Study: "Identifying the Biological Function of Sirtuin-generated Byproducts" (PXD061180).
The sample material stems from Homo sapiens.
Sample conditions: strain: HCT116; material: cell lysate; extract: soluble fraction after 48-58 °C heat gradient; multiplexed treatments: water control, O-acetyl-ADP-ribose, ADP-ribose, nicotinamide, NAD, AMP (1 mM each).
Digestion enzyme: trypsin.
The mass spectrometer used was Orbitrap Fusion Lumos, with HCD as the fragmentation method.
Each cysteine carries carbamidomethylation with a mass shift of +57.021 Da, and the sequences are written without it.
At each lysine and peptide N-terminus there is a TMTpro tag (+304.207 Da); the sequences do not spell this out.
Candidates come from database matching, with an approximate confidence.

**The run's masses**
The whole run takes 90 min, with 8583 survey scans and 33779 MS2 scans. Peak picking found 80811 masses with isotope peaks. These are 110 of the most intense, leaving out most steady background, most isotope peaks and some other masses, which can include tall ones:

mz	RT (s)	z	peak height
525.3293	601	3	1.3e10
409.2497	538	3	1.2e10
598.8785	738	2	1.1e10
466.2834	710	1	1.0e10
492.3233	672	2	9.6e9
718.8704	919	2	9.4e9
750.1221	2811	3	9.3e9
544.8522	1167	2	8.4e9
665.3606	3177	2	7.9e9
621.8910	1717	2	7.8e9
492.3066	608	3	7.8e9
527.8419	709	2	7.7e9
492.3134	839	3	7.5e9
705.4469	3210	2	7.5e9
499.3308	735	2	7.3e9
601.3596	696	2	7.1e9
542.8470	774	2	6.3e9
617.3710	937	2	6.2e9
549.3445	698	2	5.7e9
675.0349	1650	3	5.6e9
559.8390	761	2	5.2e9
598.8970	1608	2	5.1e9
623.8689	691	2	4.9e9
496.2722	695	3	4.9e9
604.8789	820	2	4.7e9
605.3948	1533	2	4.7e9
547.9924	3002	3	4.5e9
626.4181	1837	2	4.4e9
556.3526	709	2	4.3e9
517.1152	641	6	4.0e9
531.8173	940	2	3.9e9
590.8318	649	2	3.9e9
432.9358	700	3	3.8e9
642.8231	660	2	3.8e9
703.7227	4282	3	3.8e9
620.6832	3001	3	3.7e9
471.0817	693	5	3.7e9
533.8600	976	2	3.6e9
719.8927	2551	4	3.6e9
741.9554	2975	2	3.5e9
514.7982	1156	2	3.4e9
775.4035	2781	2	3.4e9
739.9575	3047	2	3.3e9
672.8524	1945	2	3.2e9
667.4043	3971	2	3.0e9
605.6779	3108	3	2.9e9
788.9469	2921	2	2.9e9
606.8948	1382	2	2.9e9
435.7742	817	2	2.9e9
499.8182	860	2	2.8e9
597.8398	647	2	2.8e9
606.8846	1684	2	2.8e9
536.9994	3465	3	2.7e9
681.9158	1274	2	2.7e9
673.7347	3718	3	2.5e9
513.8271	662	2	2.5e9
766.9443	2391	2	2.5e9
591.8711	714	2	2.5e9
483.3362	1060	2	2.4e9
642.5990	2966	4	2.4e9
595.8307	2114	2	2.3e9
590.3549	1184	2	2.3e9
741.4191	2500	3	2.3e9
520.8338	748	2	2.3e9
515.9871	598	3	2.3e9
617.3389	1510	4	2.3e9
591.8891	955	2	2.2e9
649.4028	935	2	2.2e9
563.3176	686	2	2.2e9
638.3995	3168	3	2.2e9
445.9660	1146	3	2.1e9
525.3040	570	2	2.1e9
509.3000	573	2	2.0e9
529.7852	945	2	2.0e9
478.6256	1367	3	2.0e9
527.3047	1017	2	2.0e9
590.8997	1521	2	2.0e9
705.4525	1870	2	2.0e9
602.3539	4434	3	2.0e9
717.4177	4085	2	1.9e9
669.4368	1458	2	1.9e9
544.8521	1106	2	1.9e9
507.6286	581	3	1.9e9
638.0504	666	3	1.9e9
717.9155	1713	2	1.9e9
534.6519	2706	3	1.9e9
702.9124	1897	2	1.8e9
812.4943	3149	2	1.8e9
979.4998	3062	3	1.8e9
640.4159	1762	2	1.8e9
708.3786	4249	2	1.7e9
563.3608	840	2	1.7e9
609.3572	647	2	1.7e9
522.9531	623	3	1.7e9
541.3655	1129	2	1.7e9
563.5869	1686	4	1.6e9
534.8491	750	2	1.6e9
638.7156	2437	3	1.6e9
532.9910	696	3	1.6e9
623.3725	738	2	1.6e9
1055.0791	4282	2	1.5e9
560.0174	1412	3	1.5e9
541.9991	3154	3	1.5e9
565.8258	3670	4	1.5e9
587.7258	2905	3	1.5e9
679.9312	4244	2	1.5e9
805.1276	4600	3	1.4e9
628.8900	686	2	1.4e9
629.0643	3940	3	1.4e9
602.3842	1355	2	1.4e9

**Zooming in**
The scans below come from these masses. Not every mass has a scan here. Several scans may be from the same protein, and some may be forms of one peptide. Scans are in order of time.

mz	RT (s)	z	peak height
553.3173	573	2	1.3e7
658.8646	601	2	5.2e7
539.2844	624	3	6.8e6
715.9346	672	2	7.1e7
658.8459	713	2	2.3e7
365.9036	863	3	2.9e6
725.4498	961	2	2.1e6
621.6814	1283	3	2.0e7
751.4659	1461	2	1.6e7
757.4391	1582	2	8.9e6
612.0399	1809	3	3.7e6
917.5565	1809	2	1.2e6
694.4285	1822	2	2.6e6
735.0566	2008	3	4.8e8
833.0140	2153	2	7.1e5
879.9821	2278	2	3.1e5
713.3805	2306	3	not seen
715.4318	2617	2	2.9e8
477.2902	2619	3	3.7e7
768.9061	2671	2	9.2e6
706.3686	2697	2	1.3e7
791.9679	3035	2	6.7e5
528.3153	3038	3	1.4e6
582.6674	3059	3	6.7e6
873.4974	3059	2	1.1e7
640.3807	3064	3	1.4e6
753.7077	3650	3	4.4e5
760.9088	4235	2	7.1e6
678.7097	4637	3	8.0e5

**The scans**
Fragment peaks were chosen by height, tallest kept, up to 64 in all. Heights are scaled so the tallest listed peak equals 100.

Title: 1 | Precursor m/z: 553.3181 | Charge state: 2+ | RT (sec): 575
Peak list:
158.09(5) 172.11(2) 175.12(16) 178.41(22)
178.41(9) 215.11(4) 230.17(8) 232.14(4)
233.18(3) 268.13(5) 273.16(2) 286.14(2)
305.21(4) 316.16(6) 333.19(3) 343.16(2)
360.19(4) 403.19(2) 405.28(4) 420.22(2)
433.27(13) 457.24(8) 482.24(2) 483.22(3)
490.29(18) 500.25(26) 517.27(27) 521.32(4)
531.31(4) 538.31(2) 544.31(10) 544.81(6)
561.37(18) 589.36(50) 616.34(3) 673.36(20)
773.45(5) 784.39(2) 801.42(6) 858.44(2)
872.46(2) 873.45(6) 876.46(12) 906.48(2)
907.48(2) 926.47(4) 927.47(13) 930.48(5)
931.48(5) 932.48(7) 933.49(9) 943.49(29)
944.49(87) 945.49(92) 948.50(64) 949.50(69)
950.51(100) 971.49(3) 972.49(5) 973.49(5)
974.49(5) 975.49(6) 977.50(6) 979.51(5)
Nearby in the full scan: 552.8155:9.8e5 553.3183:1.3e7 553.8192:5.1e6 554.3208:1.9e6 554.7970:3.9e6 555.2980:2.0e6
Proposed sequence: QGVPSTGR (confidence 99%)
From: PDZ and LIM domain protein 5 (PDLIM5, Q96HC4)
Peak identities:
| m/z | ion |
|---|---|
| 158.09 | y1-NH3 |
| 175.12 | y1 |
| 215.11 | y2-NH3 |
| 232.14 | y2 |
| 268.13 | PST-H2O internal |
| 286.14 | PST internal |
| 305.21 | intact tag |
| 316.16 | y3-NH3 |
| 333.19 | y3 |
| 343.16 | PSTG internal |
| 403.19 | y4-NH3 |
| 405.28 | a1 |
| 420.22 | y4 |
| 433.27 | b1 |
| 490.29 | b2 |
| 500.25 | y5-NH3 |
| 517.27 | y5 |
| 544.31 | parent-H2O++ |
| 544.81 | parent-NH3++ |
| 561.37 | a3 |
| 589.36 | b3 |
| 616.34 | y6 |
| 673.36 | y7 |
| 773.45 | b5 |

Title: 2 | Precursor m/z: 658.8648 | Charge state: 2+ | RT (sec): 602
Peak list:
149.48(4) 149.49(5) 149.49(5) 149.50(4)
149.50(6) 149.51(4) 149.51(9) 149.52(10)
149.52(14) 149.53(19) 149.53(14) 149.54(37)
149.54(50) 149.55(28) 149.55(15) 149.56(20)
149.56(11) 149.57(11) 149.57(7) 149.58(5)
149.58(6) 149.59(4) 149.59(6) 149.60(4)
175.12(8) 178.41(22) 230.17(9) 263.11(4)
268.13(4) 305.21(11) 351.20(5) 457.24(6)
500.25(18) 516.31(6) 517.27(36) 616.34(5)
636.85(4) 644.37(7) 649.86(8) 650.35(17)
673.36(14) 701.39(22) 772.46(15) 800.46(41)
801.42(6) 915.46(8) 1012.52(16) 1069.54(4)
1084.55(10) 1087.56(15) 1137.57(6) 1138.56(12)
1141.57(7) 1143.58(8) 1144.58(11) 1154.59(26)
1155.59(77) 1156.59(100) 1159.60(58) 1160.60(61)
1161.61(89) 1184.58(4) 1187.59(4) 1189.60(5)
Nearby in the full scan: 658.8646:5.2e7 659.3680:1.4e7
Against scan 1, the neutral mass is about 211.09 Da heavier. Recurring here: scan 1's y1, y5, y6 and y7. Moved by the same mass: scan 1's b1 to 644.37 (b3 here), b2 to 701.39 (b4 here), b3 to 800.46 (b5 here).
Proposed sequence: PNQGVPSTGR (confidence 99%)
From: PDZ and LIM domain protein 5 (PDLIM5, Q96HC4)
Peak identities:
| m/z | ion |
|---|---|
| 175.12 | y1 |
| 305.21 | intact tag |
| 500.25 | y5-NH3 |
| 516.31 | b2 |
| 517.27 | y5 |
| 616.34 | y6 |
| 644.37 | b3 |
| 649.86 | parent-H2O++ |
| 650.35 | parent-NH3++ |
| 673.36 | y7 |
| 701.39 | b4 |
| 772.46 | a5 |
| 800.46 | b5 |
| 801.42 | y8 |
| 915.46 | y9 |

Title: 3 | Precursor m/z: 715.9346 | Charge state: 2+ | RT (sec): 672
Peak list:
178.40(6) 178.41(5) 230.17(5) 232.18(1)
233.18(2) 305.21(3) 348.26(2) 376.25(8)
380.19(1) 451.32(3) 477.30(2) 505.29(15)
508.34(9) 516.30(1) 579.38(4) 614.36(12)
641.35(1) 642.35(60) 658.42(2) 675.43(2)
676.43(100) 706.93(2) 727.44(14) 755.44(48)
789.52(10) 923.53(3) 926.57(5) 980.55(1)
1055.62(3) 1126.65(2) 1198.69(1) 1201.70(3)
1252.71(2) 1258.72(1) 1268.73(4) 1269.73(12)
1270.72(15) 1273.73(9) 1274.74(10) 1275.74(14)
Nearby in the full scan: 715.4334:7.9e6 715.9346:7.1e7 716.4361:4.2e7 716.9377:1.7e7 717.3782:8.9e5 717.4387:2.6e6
Proposed sequence: AEHIPAGK (confidence 99%)
From: PDZ and LIM domain protein 5 (PDLIM5, Q96HC4)
Peak identities:
| m/z | ion |
|---|---|
| 305.21 | intact tag |
| 348.26 | a1 |
| 376.25 | b1 |
| 380.19 | EHI internal |
| 451.32 | y1 |
| 477.30 | a2 |
| 505.29 | b2 |
| 508.34 | y2 |
| 579.38 | y3 |
| 614.36 | a3 |
| 642.35 | b3 |
| 658.42 | y4-H2O |
| 676.43 | y4 |
| 706.93 | parent-H2O++ |
| 727.44 | a4 |
| 755.44 | b4 |
| 789.52 | y5 |
| 923.53 | b6 |
| 926.57 | y6 |
| 980.55 | b7 |
| 1055.62 | y7 |

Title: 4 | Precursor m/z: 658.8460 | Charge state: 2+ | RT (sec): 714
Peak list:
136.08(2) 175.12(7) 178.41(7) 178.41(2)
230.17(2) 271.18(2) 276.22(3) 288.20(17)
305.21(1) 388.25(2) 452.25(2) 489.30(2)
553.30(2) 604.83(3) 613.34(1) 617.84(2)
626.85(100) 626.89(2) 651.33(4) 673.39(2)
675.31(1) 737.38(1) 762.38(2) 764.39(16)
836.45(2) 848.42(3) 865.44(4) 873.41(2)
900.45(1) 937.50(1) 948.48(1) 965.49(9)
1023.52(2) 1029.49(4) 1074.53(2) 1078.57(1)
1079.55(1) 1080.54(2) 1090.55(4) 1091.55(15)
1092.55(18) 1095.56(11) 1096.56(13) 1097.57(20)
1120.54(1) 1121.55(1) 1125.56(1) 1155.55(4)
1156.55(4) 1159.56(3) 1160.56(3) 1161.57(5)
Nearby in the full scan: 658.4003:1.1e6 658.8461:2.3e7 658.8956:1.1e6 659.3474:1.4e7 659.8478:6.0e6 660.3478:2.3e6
Proposed sequence: M(ox)TPSYEIR (confidence 99%)
From: ATP-dependent RNA helicase A (DHX9, Q08211)
Peak identities:
| m/z | ion |
|---|---|
| 136.08 | immonium Y |
| 175.12 | y1 |
| 271.18 | y2-NH3 |
| 288.20 | y2 |
| 305.21 | intact tag |
| 452.25 | b1 |
| 489.30 | b2-CH4SO |
| 553.30 | b2 |
| 626.85 | parent-CH4SO++ |
| 673.39 | b4-CH4SO |
| 737.38 | b4 |
| 764.39 | y6 |
| 836.45 | b5-CH4SO |
| 848.42 | y7-NH3 |
| 865.44 | y7 |
| 900.45 | b5 |
| 965.49 | b6-CH4SO |
| 1029.49 | b6 |

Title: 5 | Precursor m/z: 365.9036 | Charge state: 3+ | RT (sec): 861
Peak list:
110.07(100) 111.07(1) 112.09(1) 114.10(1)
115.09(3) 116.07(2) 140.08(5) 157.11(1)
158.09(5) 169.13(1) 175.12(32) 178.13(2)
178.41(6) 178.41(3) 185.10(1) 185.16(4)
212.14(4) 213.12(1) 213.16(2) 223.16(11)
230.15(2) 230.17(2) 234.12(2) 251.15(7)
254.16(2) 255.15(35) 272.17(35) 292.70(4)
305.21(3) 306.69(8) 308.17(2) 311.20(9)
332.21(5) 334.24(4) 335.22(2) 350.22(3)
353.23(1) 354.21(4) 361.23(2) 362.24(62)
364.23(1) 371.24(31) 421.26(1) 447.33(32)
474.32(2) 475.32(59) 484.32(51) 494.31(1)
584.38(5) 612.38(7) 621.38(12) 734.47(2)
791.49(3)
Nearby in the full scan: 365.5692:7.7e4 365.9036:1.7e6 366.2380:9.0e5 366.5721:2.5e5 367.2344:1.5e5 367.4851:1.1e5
Proposed sequence: GLHIVPR (confidence 98%)
From: Chitinase domain-containing protein 1 (CHID1, Q9BWS9)
Peak identities:
| m/z | ion |
|---|---|
| 110.07 | immonium H |
| 112.09 | immonium R-NH3 |
| 157.11 | y1-H2O |
| 158.09 | y1-NH3 |
| 175.12 | y1 |
| 185.16 | IV-CO internal |
| 213.16 | IV internal |
| 223.16 | LH-CO internal |
| 251.15 | LH internal |
| 254.16 | y2-H2O |
| 255.15 | y2-NH3 |
| 272.17 | y2 |
| 305.21 | intact tag |
| 306.69 | b3++ |
| 311.20 | y5++ |
| 334.24 | a1 |
| 350.22 | HIV internal |
| 353.23 | y3-H2O |
| 354.21 | y3-NH3 |
| 362.24 | b1 |
| 364.23 | LHI internal |
| 371.24 | y3 |
| 447.33 | a2 |
| 475.32 | b2 |
| 484.32 | y4 |
| 584.38 | a3 |
| 612.38 | b3 |
| 621.38 | y5 |
| 734.47 | y6 |

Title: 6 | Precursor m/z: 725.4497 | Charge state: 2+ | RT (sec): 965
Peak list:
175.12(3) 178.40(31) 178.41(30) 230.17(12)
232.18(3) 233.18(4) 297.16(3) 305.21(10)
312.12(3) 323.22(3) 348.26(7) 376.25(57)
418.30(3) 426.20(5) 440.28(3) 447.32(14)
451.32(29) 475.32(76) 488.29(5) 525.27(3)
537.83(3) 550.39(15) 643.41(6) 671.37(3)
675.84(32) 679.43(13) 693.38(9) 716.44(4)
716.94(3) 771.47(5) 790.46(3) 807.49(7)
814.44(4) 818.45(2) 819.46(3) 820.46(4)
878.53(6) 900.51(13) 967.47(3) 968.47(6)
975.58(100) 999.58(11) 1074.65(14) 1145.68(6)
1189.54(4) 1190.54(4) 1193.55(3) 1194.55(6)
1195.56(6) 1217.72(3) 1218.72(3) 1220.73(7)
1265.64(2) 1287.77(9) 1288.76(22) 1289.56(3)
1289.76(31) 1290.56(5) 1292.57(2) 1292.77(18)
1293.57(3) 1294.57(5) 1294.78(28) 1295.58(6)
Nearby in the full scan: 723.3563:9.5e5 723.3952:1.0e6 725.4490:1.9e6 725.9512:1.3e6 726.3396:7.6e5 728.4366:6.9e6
Proposed sequence: AVPAQEVK (confidence 99%)
From: Nuclear receptor coactivator 6 (NCOA6, Q14686)
Peak identities:
| m/z | ion |
|---|---|
| 297.16 | PAQ internal |
| 305.21 | intact tag |
| 348.26 | a1 |
| 376.25 | b1 |
| 426.20 | PAQE internal |
| 447.32 | a2 |
| 451.32 | y1 |
| 475.32 | b2 |
| 488.29 | y6++ |
| 525.27 | PAQEV internal |
| 537.83 | y7++ |
| 550.39 | y2 |
| 643.41 | b4 |
| 679.43 | y3 |
| 716.44 | parent-H2O++ |
| 716.94 | parent-NH3++ |
| 771.47 | b5 |
| 790.46 | y4-NH3 |
| 807.49 | y4 |
| 878.53 | y5 |
| 900.51 | b6 |
| 975.58 | y6 |
| 999.58 | b7 |
| 1074.65 | y7 |

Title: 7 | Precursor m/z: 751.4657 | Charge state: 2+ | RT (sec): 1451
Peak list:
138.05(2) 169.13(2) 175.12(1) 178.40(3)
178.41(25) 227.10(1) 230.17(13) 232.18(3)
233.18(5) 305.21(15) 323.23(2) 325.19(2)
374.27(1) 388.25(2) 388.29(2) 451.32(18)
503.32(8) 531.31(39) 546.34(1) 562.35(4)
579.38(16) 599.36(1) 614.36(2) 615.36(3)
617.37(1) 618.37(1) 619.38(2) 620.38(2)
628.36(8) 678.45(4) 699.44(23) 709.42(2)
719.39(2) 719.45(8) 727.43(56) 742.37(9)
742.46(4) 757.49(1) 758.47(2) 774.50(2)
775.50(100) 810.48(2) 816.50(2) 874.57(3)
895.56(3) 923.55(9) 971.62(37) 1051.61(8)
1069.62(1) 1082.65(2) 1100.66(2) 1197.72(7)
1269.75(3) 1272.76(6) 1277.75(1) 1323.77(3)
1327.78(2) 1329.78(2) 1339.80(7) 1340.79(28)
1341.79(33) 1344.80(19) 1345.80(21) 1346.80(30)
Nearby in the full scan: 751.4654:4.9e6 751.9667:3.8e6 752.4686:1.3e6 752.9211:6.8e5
Proposed sequence: PEPVPVQK (confidence 99%)
From: PDZ and LIM domain protein 5 (PDLIM5, Q96HC4)
Peak identities:
| m/z | ion |
|---|---|
| 227.10 | EP internal |
| 305.21 | intact tag |
| 325.19 | PVQ internal |
| 374.27 | a1 |
| 388.25 | y4++ |
| 451.32 | y1 |
| 503.32 | a2 |
| 531.31 | b2 |
| 562.35 | y2-NH3 |
| 579.38 | y2 |
| 628.36 | b3 |
| 678.45 | y3 |
| 699.44 | a4 |
| 709.42 | b4-H2O |
| 727.43 | b4 |
| 742.46 | parent-H2O++ |
| 757.49 | y4-H2O |
| 758.47 | y4-NH3 |
| 775.50 | y4 |
| 874.57 | y5 |
| 895.56 | a6 |
| 923.55 | b6 |
| 971.62 | y6 |
| 1051.61 | b7 |
| 1082.65 | y7-H2O |
| 1100.66 | y7 |

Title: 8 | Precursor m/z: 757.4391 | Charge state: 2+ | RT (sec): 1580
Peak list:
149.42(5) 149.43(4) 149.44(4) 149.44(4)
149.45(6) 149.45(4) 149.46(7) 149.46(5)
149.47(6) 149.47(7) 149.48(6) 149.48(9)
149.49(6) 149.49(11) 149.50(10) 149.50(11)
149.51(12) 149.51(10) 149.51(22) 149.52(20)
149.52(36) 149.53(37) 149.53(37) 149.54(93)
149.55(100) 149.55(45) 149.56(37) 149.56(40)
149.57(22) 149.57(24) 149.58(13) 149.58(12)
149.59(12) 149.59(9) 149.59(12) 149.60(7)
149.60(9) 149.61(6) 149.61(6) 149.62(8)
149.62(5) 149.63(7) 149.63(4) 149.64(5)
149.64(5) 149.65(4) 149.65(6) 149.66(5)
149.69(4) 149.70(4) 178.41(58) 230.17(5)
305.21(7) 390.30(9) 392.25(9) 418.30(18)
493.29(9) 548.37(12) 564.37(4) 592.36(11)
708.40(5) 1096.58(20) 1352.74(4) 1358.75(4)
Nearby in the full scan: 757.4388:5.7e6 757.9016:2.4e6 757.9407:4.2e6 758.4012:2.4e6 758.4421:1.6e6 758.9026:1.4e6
Proposed sequence: LPYQCPK (confidence 85%); alternatively something else (confidence 15%)
From: Complement factor I (CFI, P05156)
Peak identities:
| m/z | ion |
|---|---|
| 305.21 | intact tag |
| 390.30 | a1 |
| 418.30 | b1 |
| 548.37 | y2 |
| 708.40 | y3 |
| 1096.58 | y6 |

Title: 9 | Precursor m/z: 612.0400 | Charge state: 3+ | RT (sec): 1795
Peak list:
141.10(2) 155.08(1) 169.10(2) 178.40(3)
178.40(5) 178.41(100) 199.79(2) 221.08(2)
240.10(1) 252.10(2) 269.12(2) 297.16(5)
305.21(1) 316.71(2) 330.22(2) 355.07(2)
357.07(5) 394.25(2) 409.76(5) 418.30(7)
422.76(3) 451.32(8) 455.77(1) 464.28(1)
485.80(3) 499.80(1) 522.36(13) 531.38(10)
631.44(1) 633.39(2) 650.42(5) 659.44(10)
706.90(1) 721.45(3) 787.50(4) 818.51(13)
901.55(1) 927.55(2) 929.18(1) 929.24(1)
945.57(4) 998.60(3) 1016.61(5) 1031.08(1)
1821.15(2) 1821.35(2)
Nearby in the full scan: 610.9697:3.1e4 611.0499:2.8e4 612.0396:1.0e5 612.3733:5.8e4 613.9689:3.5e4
Proposed sequence: LLQQGTAPAQAK (confidence 99%)
From: Transcriptional repressor p66-alpha (GATAD2A, Q86YP4)
Peak identities:
| m/z | ion |
|---|---|
| 297.16 | PAQ internal |
| 305.21 | intact tag |
| 409.76 | y5++ |
| 418.30 | b1 |
| 451.32 | y1 |
| 522.36 | y2 |
| 531.38 | b2 |
| 631.44 | a3 |
| 633.39 | y3-NH3 |
| 650.42 | y3 |
| 659.44 | b3 |
| 721.45 | y4 |
| 787.50 | b4 |
| 818.51 | y5 |
| 927.55 | b6-H2O |
| 945.57 | b6 |
| 998.60 | b7-H2O |
| 1016.61 | b7 |

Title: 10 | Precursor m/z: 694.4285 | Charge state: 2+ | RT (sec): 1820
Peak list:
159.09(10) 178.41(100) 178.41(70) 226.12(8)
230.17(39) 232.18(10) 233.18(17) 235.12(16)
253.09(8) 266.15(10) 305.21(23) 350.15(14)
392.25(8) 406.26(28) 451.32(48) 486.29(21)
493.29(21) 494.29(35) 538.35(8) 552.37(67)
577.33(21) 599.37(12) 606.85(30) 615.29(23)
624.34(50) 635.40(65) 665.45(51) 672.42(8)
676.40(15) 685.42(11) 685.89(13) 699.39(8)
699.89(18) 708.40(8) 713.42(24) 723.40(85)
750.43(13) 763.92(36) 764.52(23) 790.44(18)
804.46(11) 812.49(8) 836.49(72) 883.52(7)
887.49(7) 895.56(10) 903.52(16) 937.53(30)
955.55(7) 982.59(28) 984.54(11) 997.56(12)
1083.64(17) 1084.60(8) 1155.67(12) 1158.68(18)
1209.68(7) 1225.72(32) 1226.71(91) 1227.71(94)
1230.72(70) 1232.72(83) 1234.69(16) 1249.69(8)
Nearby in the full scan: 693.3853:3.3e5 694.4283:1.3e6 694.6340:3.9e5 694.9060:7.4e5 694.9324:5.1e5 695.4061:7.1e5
Proposed sequence: TSMVLTK (confidence 90%); alternatively TSMVITK (confidence 5%)
The sequence fits with Ile and with Leu.
From: Mitochondrial antiviral-signaling protein (MAVS, Q7Z434)
Peak identities (first sequence):
| m/z | ion |
|---|---|
| 305.21 | intact tag |
| 406.26 | b1 |
| 451.32 | y1 |
| 493.29 | b2 |
| 552.37 | y2 |
| 624.34 | b3 |
| 665.45 | y3 |
| 685.42 | parent-H2O++ |
| 723.40 | b4 |
| 764.52 | y4 |
| 836.49 | b5 |
| 895.56 | y5 |
| 937.53 | b6 |
| 982.59 | y6 |

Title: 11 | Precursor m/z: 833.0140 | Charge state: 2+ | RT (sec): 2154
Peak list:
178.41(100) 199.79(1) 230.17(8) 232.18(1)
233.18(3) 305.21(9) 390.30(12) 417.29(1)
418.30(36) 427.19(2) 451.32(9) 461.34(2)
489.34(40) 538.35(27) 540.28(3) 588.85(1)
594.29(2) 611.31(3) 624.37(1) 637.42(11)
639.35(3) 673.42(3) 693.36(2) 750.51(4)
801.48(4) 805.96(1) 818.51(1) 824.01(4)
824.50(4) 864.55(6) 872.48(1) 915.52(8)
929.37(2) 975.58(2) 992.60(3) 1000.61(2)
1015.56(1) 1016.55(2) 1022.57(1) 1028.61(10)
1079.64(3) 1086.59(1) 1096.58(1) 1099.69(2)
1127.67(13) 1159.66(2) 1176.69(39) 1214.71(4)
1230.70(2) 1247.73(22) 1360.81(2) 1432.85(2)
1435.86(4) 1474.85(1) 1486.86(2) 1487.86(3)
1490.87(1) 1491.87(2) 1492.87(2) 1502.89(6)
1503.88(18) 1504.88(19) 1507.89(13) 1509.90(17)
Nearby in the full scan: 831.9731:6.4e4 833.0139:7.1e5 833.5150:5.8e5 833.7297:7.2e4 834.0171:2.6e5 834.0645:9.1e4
Proposed sequence: IAPSQNLVSK (confidence 99%)
From: Nuclear receptor coactivator 6 (NCOA6, Q14686)
Peak identities:
| m/z | ion |
|---|---|
| 305.21 | intact tag |
| 390.30 | a1 |
| 418.30 | b1 |
| 427.19 | PSQN internal |
| 451.32 | y1 |
| 461.34 | a2 |
| 489.34 | b2 |
| 538.35 | y2 |
| 540.28 | PSQNL internal |
| 588.85 | y8++ |
| 624.37 | y9++ |
| 637.42 | y3 |
| 639.35 | PSQNLV internal |
| 673.42 | b4 |
| 750.51 | y4 |
| 801.48 | b5 |
| 824.01 | parent-H2O++ |
| 824.50 | parent-NH3++ |
| 864.55 | y5 |
| 915.52 | b6 |
| 975.58 | y6-NH3 |
| 992.60 | y6 |
| 1000.61 | a7 |
| 1028.61 | b7 |
| 1079.64 | y7 |
| 1099.69 | a8 |
| 1127.67 | b8 |
| 1159.66 | y8-NH3 |
| 1176.69 | y8 |
| 1214.71 | b9 |
| 1230.70 | y9-NH3 |
| 1247.73 | y9 |

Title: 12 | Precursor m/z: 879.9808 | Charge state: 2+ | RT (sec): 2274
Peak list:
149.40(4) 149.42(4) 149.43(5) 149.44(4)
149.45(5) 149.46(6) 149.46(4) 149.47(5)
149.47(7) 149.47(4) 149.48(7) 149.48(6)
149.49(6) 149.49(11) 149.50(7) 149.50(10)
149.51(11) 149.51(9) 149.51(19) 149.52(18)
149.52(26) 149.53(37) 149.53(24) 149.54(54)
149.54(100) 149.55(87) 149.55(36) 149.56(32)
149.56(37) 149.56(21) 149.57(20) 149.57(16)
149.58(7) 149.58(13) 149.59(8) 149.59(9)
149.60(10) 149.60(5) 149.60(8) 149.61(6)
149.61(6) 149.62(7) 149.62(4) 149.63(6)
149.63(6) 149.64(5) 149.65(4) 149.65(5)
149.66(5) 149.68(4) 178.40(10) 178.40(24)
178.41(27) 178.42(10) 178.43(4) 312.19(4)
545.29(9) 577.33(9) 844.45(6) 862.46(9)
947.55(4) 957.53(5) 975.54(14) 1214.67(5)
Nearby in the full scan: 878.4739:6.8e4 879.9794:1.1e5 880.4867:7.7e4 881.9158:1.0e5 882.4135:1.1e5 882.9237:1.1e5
Proposed sequence: GSQPSTIPAAPLTTN (confidence 40%); alternatively something else (confidence 60%)
From: Nuclear receptor coactivator 6 (NCOA6, Q14686), if the peptide is right
Peak identities:
| m/z | ion |
|---|---|
| 545.29 | y5 |
| 577.33 | b3 |
| 844.45 | b6-H2O |
| 862.46 | b6 |
| 947.55 | a7 |
| 957.53 | b7-H2O |
| 975.54 | b7 |
| 1214.67 | b10 |

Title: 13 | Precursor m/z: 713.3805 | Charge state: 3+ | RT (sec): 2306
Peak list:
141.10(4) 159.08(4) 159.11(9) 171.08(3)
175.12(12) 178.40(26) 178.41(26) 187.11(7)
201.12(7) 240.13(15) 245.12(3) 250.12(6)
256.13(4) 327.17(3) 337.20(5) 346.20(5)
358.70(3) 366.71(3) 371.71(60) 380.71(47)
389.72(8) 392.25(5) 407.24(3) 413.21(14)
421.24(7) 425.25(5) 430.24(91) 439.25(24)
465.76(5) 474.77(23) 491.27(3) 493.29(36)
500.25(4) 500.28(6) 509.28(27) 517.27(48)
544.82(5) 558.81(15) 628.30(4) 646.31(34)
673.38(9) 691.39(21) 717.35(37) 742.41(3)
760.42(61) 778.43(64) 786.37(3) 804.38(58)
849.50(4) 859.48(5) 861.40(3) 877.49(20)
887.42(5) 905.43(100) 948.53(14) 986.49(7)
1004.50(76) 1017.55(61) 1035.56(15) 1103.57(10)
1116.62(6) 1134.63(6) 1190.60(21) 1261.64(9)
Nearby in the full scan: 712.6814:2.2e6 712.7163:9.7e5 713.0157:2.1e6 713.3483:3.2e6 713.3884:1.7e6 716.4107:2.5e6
Proposed sequence: STPTSVASVVTSAESPASR (confidence 99%)
From: Transcriptional repressor p66-alpha (GATAD2A, Q86YP4)
Peak identities:
| m/z | ion |
|---|---|
| 159.08 | AS internal |
| 159.11 | SV-CO internal |
| 175.12 | y1 |
| 187.11 | SV internal |
| 201.12 | VT internal |
| 245.12 | y2-NH3 |
| 256.13 | SPA internal |
| 392.25 | b1 |
| 413.21 | y4-NH3 |
| 430.24 | y4 |
| 493.29 | b2 |
| 500.25 | y5-NH3 |
| 517.27 | y5 |
| 628.30 | y6-H2O |
| 646.31 | y6 |
| 673.38 | b4-H2O |
| 691.39 | b4 |
| 717.35 | y7 |
| 760.42 | b5-H2O |
| 778.43 | b5 |
| 786.37 | y8-H2O |
| 804.38 | y8 |
| 849.50 | a6 |
| 859.48 | b6-H2O |
| 877.49 | b6 |
| 887.42 | y9-H2O |
| 905.43 | y9 |
| 948.53 | b7 |
| 986.49 | y10-H2O |
| 1004.50 | y10 |
| 1017.55 | b8-H2O |
| 1035.56 | b8 |
| 1103.57 | y11 |
| 1116.62 | b9-H2O |
| 1134.63 | b9 |
| 1190.60 | y12 |
| 1261.64 | y13 |

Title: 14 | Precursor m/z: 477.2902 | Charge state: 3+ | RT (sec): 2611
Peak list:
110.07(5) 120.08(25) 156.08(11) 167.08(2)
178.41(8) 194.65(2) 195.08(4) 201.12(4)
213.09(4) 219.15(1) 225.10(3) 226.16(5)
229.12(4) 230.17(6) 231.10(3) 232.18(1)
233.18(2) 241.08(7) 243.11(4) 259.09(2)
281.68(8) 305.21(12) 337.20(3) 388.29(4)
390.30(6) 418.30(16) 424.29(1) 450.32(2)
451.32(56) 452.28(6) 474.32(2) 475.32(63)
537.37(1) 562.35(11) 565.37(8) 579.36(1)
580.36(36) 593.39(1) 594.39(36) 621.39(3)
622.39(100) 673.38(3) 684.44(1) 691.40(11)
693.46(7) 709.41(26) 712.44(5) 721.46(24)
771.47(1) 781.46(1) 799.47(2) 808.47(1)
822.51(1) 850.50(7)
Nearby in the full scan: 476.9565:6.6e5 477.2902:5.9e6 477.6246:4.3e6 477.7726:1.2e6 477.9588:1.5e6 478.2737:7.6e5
Proposed sequence: IGFVEEK (confidence 99%)
From: PDZ and LIM domain protein 5 (PDLIM5, Q96HC4)
Peak identities:
| m/z | ion |
|---|---|
| 120.08 | immonium F |
| 201.12 | VE-CO internal |
| 226.16 | y1++ |
| 229.12 | VE internal |
| 231.10 | EE-CO internal |
| 241.08 | EE-H2O internal |
| 259.09 | EE internal |
| 281.68 | y2-H2O++ |
| 305.21 | intact tag |
| 390.30 | a1 |
| 418.30 | b1 |
| 451.32 | y1 |
| 475.32 | b2 |
| 562.35 | y2-H2O |
| 580.36 | y2 |
| 594.39 | a3 |
| 622.39 | b3 |
| 691.40 | y3-H2O |
| 693.46 | a4 |
| 709.41 | y3 |
| 721.46 | b4 |
| 808.47 | y4 |
| 822.51 | a5 |
| 850.50 | b5 |

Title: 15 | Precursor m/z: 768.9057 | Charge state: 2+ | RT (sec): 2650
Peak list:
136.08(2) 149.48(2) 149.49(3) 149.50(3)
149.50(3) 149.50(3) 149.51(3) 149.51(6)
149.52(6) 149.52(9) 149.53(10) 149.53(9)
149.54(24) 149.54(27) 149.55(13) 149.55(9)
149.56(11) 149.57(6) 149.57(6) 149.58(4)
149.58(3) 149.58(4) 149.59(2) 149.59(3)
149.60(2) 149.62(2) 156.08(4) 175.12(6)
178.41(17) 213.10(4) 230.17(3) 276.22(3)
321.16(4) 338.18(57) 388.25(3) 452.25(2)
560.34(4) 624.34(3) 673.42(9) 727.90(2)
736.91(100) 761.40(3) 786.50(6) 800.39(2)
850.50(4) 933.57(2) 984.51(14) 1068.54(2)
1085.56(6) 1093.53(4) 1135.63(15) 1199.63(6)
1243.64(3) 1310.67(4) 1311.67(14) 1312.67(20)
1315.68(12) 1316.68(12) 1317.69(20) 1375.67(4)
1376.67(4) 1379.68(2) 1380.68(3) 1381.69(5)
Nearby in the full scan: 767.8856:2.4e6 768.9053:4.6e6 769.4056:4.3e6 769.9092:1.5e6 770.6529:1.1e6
Proposed sequence: M(ox)TAIIFSDYR (confidence 99%)
From: Golgi apparatus protein 1 (GLG1, Q92896)
Peak identities:
| m/z | ion |
|---|---|
| 136.08 | immonium Y |
| 175.12 | y1 |
| 321.16 | y2-NH3 |
| 338.18 | y2 |
| 452.25 | b1 |
| 560.34 | b3-CH4SO |
| 624.34 | b3 |
| 673.42 | b4-CH4SO |
| 736.91 | parent-CH4SO++ |
| 786.50 | b5-CH4SO |
| 800.39 | y6 |
| 850.50 | b5 |
| 933.57 | b6-CH4SO |
| 984.51 | y8 |
| 1068.54 | y9-NH3 |
| 1085.56 | y9 |
| 1135.63 | b8-CH4SO |
| 1199.63 | b8 |

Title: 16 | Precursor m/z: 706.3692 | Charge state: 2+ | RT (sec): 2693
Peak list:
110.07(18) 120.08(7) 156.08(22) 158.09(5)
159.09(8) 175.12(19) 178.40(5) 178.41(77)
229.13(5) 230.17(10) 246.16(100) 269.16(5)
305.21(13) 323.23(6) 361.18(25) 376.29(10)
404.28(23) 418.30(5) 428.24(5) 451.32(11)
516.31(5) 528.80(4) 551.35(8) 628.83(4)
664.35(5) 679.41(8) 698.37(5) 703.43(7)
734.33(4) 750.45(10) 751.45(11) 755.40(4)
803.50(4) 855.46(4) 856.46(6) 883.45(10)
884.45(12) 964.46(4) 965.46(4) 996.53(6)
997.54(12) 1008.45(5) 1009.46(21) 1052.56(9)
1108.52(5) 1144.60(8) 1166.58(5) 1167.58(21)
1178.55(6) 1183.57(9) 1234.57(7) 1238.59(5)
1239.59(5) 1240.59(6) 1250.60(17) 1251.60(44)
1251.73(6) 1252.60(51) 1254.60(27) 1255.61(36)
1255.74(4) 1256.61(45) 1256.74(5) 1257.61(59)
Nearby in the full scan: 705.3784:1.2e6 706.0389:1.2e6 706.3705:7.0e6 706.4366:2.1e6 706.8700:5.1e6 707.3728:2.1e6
Proposed sequence: VFQAWDDAR (confidence 99%)
From: ATP-dependent RNA helicase A (DHX9, Q08211)
Peak identities:
| m/z | ion |
|---|---|
| 120.08 | immonium F |
| 158.09 | y1-NH3 |
| 159.09 | immonium W |
| 175.12 | y1 |
| 229.13 | y2-NH3 |
| 246.16 | y2 |
| 305.21 | intact tag |
| 361.18 | y3 |
| 376.29 | a1 |
| 404.28 | b1 |
| 551.35 | b2 |
| 679.41 | b3 |
| 750.45 | b4 |
| 1008.45 | y8 |
| 1166.58 | b7 |

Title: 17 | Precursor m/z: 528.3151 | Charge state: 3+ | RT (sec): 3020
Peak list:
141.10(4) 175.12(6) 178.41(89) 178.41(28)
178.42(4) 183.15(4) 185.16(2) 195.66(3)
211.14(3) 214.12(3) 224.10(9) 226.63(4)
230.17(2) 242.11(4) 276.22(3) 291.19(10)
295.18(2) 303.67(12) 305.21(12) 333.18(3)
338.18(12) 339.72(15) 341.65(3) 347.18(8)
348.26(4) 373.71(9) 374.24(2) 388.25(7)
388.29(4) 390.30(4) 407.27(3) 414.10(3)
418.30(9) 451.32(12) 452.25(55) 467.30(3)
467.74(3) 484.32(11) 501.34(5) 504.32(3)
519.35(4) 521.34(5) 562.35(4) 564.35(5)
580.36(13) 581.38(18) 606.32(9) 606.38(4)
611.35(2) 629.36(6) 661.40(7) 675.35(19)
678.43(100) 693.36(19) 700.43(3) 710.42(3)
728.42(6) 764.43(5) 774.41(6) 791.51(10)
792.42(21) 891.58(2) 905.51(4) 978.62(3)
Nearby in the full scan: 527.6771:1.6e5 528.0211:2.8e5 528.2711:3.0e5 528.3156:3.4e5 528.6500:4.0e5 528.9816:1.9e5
Proposed sequence: M(ox)PGSVIPPPLVR (confidence 99%)
From: Transcriptional repressor p66-alpha (GATAD2A, Q86YP4)
Peak identities:
| m/z | ion |
|---|---|
| 175.12 | y1 |
| 183.15 | IP-CO internal |
| 211.14 | IP internal |
| 224.10 | PGS-H2O internal |
| 242.11 | PGS internal |
| 291.19 | y5++ |
| 305.21 | intact tag |
| 339.72 | y6++ |
| 407.27 | VIPP internal |
| 452.25 | b1 |
| 467.30 | y4-NH3 |
| 484.32 | y4 |
| 504.32 | PPPLV internal |
| 564.35 | y5-NH3 |
| 581.38 | y5 |
| 606.32 | b3 |
| 629.36 | b4-CH4SO |
| 661.40 | y6-NH3 |
| 675.35 | b4-H2O |
| 678.43 | y6 |
| 693.36 | b4 |
| 728.42 | b5-CH4SO |
| 764.43 | a5 |
| 774.41 | b5-H2O |
| 791.51 | y7 |
| 792.42 | b5 |
| 905.51 | b6 |

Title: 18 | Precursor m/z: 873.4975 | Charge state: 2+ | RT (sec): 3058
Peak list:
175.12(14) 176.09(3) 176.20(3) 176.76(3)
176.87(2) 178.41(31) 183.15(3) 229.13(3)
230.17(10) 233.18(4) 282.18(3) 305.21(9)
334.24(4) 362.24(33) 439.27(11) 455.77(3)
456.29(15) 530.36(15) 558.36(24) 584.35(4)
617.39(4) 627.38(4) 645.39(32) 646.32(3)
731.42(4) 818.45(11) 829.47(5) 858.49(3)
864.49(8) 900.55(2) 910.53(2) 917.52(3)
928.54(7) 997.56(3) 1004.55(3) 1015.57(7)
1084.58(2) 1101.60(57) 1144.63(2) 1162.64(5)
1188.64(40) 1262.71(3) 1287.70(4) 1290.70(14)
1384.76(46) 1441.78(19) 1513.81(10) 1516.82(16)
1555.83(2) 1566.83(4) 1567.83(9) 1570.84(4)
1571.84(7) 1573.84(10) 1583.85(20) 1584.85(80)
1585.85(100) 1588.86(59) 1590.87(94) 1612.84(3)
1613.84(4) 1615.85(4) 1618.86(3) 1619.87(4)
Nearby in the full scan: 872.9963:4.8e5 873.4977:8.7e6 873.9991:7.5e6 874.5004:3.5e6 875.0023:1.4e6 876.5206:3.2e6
Proposed sequence: GPVSPSVSFQPLAR (confidence 99%)
From: Mitochondrial antiviral-signaling protein (MAVS, Q7Z434)
Peak identities:
| m/z | ion |
|---|---|
| 175.12 | y1 |
| 229.13 | y2-NH3 |
| 282.18 | PLA internal |
| 305.21 | intact tag |
| 334.24 | a1 |
| 362.24 | b1 |
| 439.27 | y4-NH3 |
| 456.29 | y4 |
| 530.36 | a3 |
| 558.36 | b3 |
| 584.35 | y5 |
| 617.39 | a4 |
| 627.38 | b4-H2O |
| 645.39 | b4 |
| 646.32 | PSVSFQ internal |
| 731.42 | y6 |
| 818.45 | y7 |
| 829.47 | b6 |
| 864.49 | parent-H2O++ |
| 900.55 | a7 |
| 910.53 | b7-H2O |
| 917.52 | y8 |
| 928.54 | b7 |
| 997.56 | b8-H2O |
| 1004.55 | y9 |
| 1015.57 | b8 |
| 1084.58 | y10-NH3 |
| 1101.60 | y10 |
| 1144.63 | b9-H2O |
| 1162.64 | b9 |
| 1188.64 | y11 |
| 1262.71 | a10 |
| 1287.70 | y12 |
| 1290.70 | b10 |
| 1384.76 | y13 |

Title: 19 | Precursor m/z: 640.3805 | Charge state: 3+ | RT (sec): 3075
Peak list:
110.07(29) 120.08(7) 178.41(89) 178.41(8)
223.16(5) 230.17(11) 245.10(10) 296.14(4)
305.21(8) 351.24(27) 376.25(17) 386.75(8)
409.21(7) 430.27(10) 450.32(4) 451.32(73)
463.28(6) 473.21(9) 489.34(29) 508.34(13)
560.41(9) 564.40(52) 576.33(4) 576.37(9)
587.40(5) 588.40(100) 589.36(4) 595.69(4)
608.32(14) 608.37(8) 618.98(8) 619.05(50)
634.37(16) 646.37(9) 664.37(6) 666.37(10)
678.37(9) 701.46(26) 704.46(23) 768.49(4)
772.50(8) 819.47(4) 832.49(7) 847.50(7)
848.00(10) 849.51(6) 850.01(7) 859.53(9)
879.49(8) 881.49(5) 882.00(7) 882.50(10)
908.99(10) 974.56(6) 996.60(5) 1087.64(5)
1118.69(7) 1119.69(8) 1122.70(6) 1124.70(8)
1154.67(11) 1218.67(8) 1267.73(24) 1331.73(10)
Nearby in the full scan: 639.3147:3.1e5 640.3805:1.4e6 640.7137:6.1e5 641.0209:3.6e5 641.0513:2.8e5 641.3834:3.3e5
Proposed sequence: ALVPM(ox)LDSAHIK (confidence 95%)
From: Dynactin subunit 3 (DCTN3, O75935)
Peak identities:
| m/z | ion |
|---|---|
| 110.07 | immonium H |
| 245.10 | PM(ox) internal |
| 296.14 | SAH internal |
| 305.21 | intact tag |
| 351.24 | y3++ |
| 376.25 | b1 |
| 386.75 | y4++ |
| 430.27 | y5++ |
| 451.32 | y1 |
| 473.21 | PM(ox)LD internal |
| 489.34 | b2 |
| 560.41 | a3 |
| 564.40 | y2 |
| 588.40 | b3 |
| 619.05 | parent-CH4SO+++ |
| 634.37 | y9-CH4SO++ |
| 666.37 | y9++ |
| 678.37 | b10++ |
| 701.46 | y3 |
| 768.49 | b5-CH4SO |
| 772.50 | y4 |
| 832.49 | b5 |
| 859.53 | y5 |
| 974.56 | y6 |
| 996.60 | b7-CH4SO |
| 1087.64 | y7 |
| 1154.67 | b9-CH4SO |
| 1218.67 | b9 |
| 1267.73 | y9-CH4SO |
| 1331.73 | y9 |

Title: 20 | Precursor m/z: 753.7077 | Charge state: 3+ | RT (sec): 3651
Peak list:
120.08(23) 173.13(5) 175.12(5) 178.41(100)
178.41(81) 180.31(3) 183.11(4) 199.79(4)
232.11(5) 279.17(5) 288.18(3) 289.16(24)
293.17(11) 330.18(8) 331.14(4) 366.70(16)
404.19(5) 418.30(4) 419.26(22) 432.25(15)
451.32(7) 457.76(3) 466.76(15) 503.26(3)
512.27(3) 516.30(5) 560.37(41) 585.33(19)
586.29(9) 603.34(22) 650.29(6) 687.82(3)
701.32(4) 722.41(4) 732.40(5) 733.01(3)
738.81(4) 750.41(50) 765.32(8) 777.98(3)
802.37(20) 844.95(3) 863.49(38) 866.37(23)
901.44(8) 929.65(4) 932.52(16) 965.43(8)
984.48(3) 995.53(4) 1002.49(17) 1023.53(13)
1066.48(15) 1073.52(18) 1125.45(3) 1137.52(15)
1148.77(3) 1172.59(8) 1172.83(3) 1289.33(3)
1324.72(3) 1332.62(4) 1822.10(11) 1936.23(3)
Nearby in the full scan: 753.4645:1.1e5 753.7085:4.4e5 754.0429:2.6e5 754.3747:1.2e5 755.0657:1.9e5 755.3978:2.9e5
Proposed sequence: NPSFICVATVTDM(ox)VDNR (confidence 99%)
From: Lethal(3)malignant brain tumor-like protein 3 (L3MBTL3, Q96JM7)
Peak identities:
| m/z | ion |
|---|---|
| 120.08 | immonium F |
| 175.12 | y1 |
| 289.16 | y2 |
| 331.14 | CVA internal |
| 404.19 | y3 |
| 419.26 | b1 |
| 503.26 | y4 |
| 585.33 | b3-H2O |
| 586.29 | y5-CH4SO |
| 603.34 | b3 |
| 650.29 | y5 |
| 701.32 | y6-CH4SO |
| 722.41 | a4 |
| 732.40 | b4-H2O |
| 750.41 | b4 |
| 765.32 | y6 |
| 802.37 | y7-CH4SO |
| 863.49 | b5 |
| 866.37 | y7 |
| 901.44 | y8-CH4SO |
| 965.43 | y8 |
| 995.53 | a6 |
| 1002.49 | y9-CH4SO |
| 1023.53 | b6 |
| 1066.48 | y9 |
| 1073.52 | y10-CH4SO |
| 1137.52 | y10 |
| 1172.59 | y11-CH4SO |
| 1332.62 | y12-CH4SO |

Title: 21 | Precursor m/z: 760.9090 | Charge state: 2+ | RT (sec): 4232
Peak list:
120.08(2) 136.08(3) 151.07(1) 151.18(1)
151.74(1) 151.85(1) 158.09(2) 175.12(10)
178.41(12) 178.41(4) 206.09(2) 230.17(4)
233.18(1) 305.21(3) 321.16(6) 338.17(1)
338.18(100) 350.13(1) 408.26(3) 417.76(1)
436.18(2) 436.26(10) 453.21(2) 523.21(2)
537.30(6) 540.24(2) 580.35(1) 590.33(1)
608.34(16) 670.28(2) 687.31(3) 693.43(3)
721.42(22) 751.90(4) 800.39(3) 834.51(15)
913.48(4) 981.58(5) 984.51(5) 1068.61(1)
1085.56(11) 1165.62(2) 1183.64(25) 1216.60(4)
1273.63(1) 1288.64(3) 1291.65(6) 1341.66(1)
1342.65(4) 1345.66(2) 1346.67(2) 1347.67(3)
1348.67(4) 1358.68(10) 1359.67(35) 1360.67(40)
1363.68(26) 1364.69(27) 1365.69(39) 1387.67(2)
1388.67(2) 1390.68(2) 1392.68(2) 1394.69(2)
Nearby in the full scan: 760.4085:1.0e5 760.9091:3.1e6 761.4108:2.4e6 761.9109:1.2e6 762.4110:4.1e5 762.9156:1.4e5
Relative to scan 15, the neutral mass is about 15.99 Da lighter. Shared peaks include scan 15's y1, y2, y6, y8 and y9. Moved by the same mass: scan 15's b1 to 436.26, b3 to 608.34, b5 to 834.51, b8 to 1183.64.
Proposed sequence: MTAIIFSDYR (confidence 99%)
From: Golgi apparatus protein 1 (GLG1, Q92896)
Peak identities:
| m/z | ion |
|---|---|
| 120.08 | immonium F |
| 136.08 | immonium Y |
| 158.09 | y1-NH3 |
| 175.12 | y1 |
| 305.21 | intact tag |
| 321.16 | y2-NH3 |
| 338.18 | y2 |
| 350.13 | FSD internal |
| 408.26 | a1 |
| 436.18 | y3-NH3 |
| 436.26 | b1 |
| 453.21 | y3 |
| 523.21 | y4-NH3 |
| 537.30 | b2 |
| 540.24 | y4 |
| 580.35 | a3 |
| 590.33 | b3-H2O |
| 608.34 | b3 |
| 670.28 | y5-NH3 |
| 687.31 | y5 |
| 693.43 | a4 |
| 721.42 | b4 |
| 751.90 | parent-H2O++ |
| 800.39 | y6 |
| 834.51 | b5 |
| 913.48 | y7 |
| 981.58 | b6 |
| 984.51 | y8 |
| 1068.61 | b7 |
| 1085.56 | y9 |
| 1165.62 | b8-H2O |
| 1183.64 | b8 |

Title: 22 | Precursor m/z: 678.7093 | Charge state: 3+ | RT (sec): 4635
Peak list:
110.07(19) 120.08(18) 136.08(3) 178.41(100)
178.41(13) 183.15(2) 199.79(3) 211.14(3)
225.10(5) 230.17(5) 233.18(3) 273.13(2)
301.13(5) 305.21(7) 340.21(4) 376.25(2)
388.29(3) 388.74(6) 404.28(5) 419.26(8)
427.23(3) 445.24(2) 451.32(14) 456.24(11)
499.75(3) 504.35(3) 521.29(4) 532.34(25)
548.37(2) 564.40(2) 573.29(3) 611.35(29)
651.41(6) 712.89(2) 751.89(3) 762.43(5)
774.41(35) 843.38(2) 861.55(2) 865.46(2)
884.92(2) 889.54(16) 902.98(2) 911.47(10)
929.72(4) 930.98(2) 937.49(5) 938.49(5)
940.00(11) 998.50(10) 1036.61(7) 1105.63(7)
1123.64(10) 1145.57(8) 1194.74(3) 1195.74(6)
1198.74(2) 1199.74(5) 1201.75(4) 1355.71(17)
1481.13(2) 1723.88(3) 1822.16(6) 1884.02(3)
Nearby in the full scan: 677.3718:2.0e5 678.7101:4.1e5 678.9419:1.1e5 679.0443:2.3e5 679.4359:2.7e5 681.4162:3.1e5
Proposed sequence: NLFPLFSHYCK (confidence 99%)
From: RAD50-interacting protein 1 (RINT1, Q6NUQ1)
Peak identities:
| m/z | ion |
|---|---|
| 110.07 | immonium H |
| 120.08 | immonium F |
| 136.08 | immonium Y |
| 183.15 | PL-CO internal |
| 211.14 | PL internal |
| 225.10 | SH internal |
| 273.13 | HY-CO internal |
| 301.13 | HY internal |
| 305.21 | intact tag |
| 419.26 | b1 |
| 445.24 | PLFS internal |
| 451.32 | y1 |
| 456.24 | y4++ |
| 499.75 | y5++ |
| 504.35 | a2 |
| 532.34 | b2 |
| 573.29 | y6++ |
| 611.35 | y2 |
| 651.41 | a3 |
| 751.89 | y9++ |
| 774.41 | y3 |
| 861.55 | a5 |
| 889.54 | b5 |
| 911.47 | y4 |
| 998.50 | y5 |
| 1036.61 | b6 |
| 1105.63 | b7-H2O |
| 1123.64 | b7 |
| 1145.57 | y6 |
| 1355.71 | y8 |

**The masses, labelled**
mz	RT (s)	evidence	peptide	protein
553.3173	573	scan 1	QGVPSTGR	PDLIM5
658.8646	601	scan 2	PNQGVPSTGR	PDLIM5
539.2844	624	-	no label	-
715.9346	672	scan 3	AEHIPAGK	PDLIM5
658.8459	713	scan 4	M(ox)TPSYEIR	DHX9
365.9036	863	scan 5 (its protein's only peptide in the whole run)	GLHIVPR	CHID1 (rests on one peptide)
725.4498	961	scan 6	AVPAQEVK	NCOA6
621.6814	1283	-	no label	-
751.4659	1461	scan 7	PEPVPVQK	PDLIM5
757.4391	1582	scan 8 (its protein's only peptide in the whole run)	LPYQCPK	CFI (rests on one peptide)
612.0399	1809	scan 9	LLQQGTAPAQAK	GATAD2A
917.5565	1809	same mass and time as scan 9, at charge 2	LLQQGTAPAQAK	GATAD2A
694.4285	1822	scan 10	TSMVLTK	MAVS
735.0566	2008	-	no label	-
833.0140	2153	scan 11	IAPSQNLVSK	NCOA6
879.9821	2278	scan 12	GSQPSTIPAAPLTTN (only a guess)	NCOA6, if the peptide is right
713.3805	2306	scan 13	STPTSVASVVTSAESPASR	GATAD2A
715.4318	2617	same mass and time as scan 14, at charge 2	IGFVEEK	PDLIM5
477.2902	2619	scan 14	IGFVEEK	PDLIM5
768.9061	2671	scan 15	M(ox)TAIIFSDYR	GLG1
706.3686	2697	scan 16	VFQAWDDAR	DHX9
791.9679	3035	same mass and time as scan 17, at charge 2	M(ox)PGSVIPPPLVR	GATAD2A
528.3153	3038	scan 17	M(ox)PGSVIPPPLVR	GATAD2A
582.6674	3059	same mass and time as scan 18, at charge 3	GPVSPSVSFQPLAR	MAVS
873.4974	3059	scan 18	GPVSPSVSFQPLAR	MAVS
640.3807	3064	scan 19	ALVPM(ox)LDSAHIK	DCTN3
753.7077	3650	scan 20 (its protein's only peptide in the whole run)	NPSFICVATVTDM(ox)VDNR	L3MBTL3 (rests on one peptide)
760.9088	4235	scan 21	MTAIIFSDYR	GLG1
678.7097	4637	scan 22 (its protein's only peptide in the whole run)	NLFPLFSHYCK	RINT1 (rests on one peptide)

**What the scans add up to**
- Scans 1, 2, 3, 7 and 14: 5 peptides of PDZ and LIM domain protein 5 (PDLIM5, Q96HC4). These scans cover residues 90-97, 366-375, 408-415 and 456-462 of its 596 residues.
- Scans 4 and 16: 2 peptides of ATP-dependent RNA helicase A (DHX9, Q08211). These scans cover residues 17-24 and 921-929 of its 1270 residues.
- Scans 6 and 11: 2 peptides of Nuclear receptor coactivator 6 (NCOA6, Q14686). These scans cover residues 1443-1450 and 1964-1973 of its 2063 residues. Scan 12 may belong here too.
- Scans 9, 13 and 17: 3 peptides of Transcriptional repressor p66-alpha (GATAD2A, Q86YP4). These scans cover residues 214-225, 326-344 and 476-487 of its 633 residues.
- Scans 10 and 18: 2 peptides of Mitochondrial antiviral-signaling protein (MAVS, Q7Z434). These scans cover residues 219-232 and 365-371 of its 540 residues.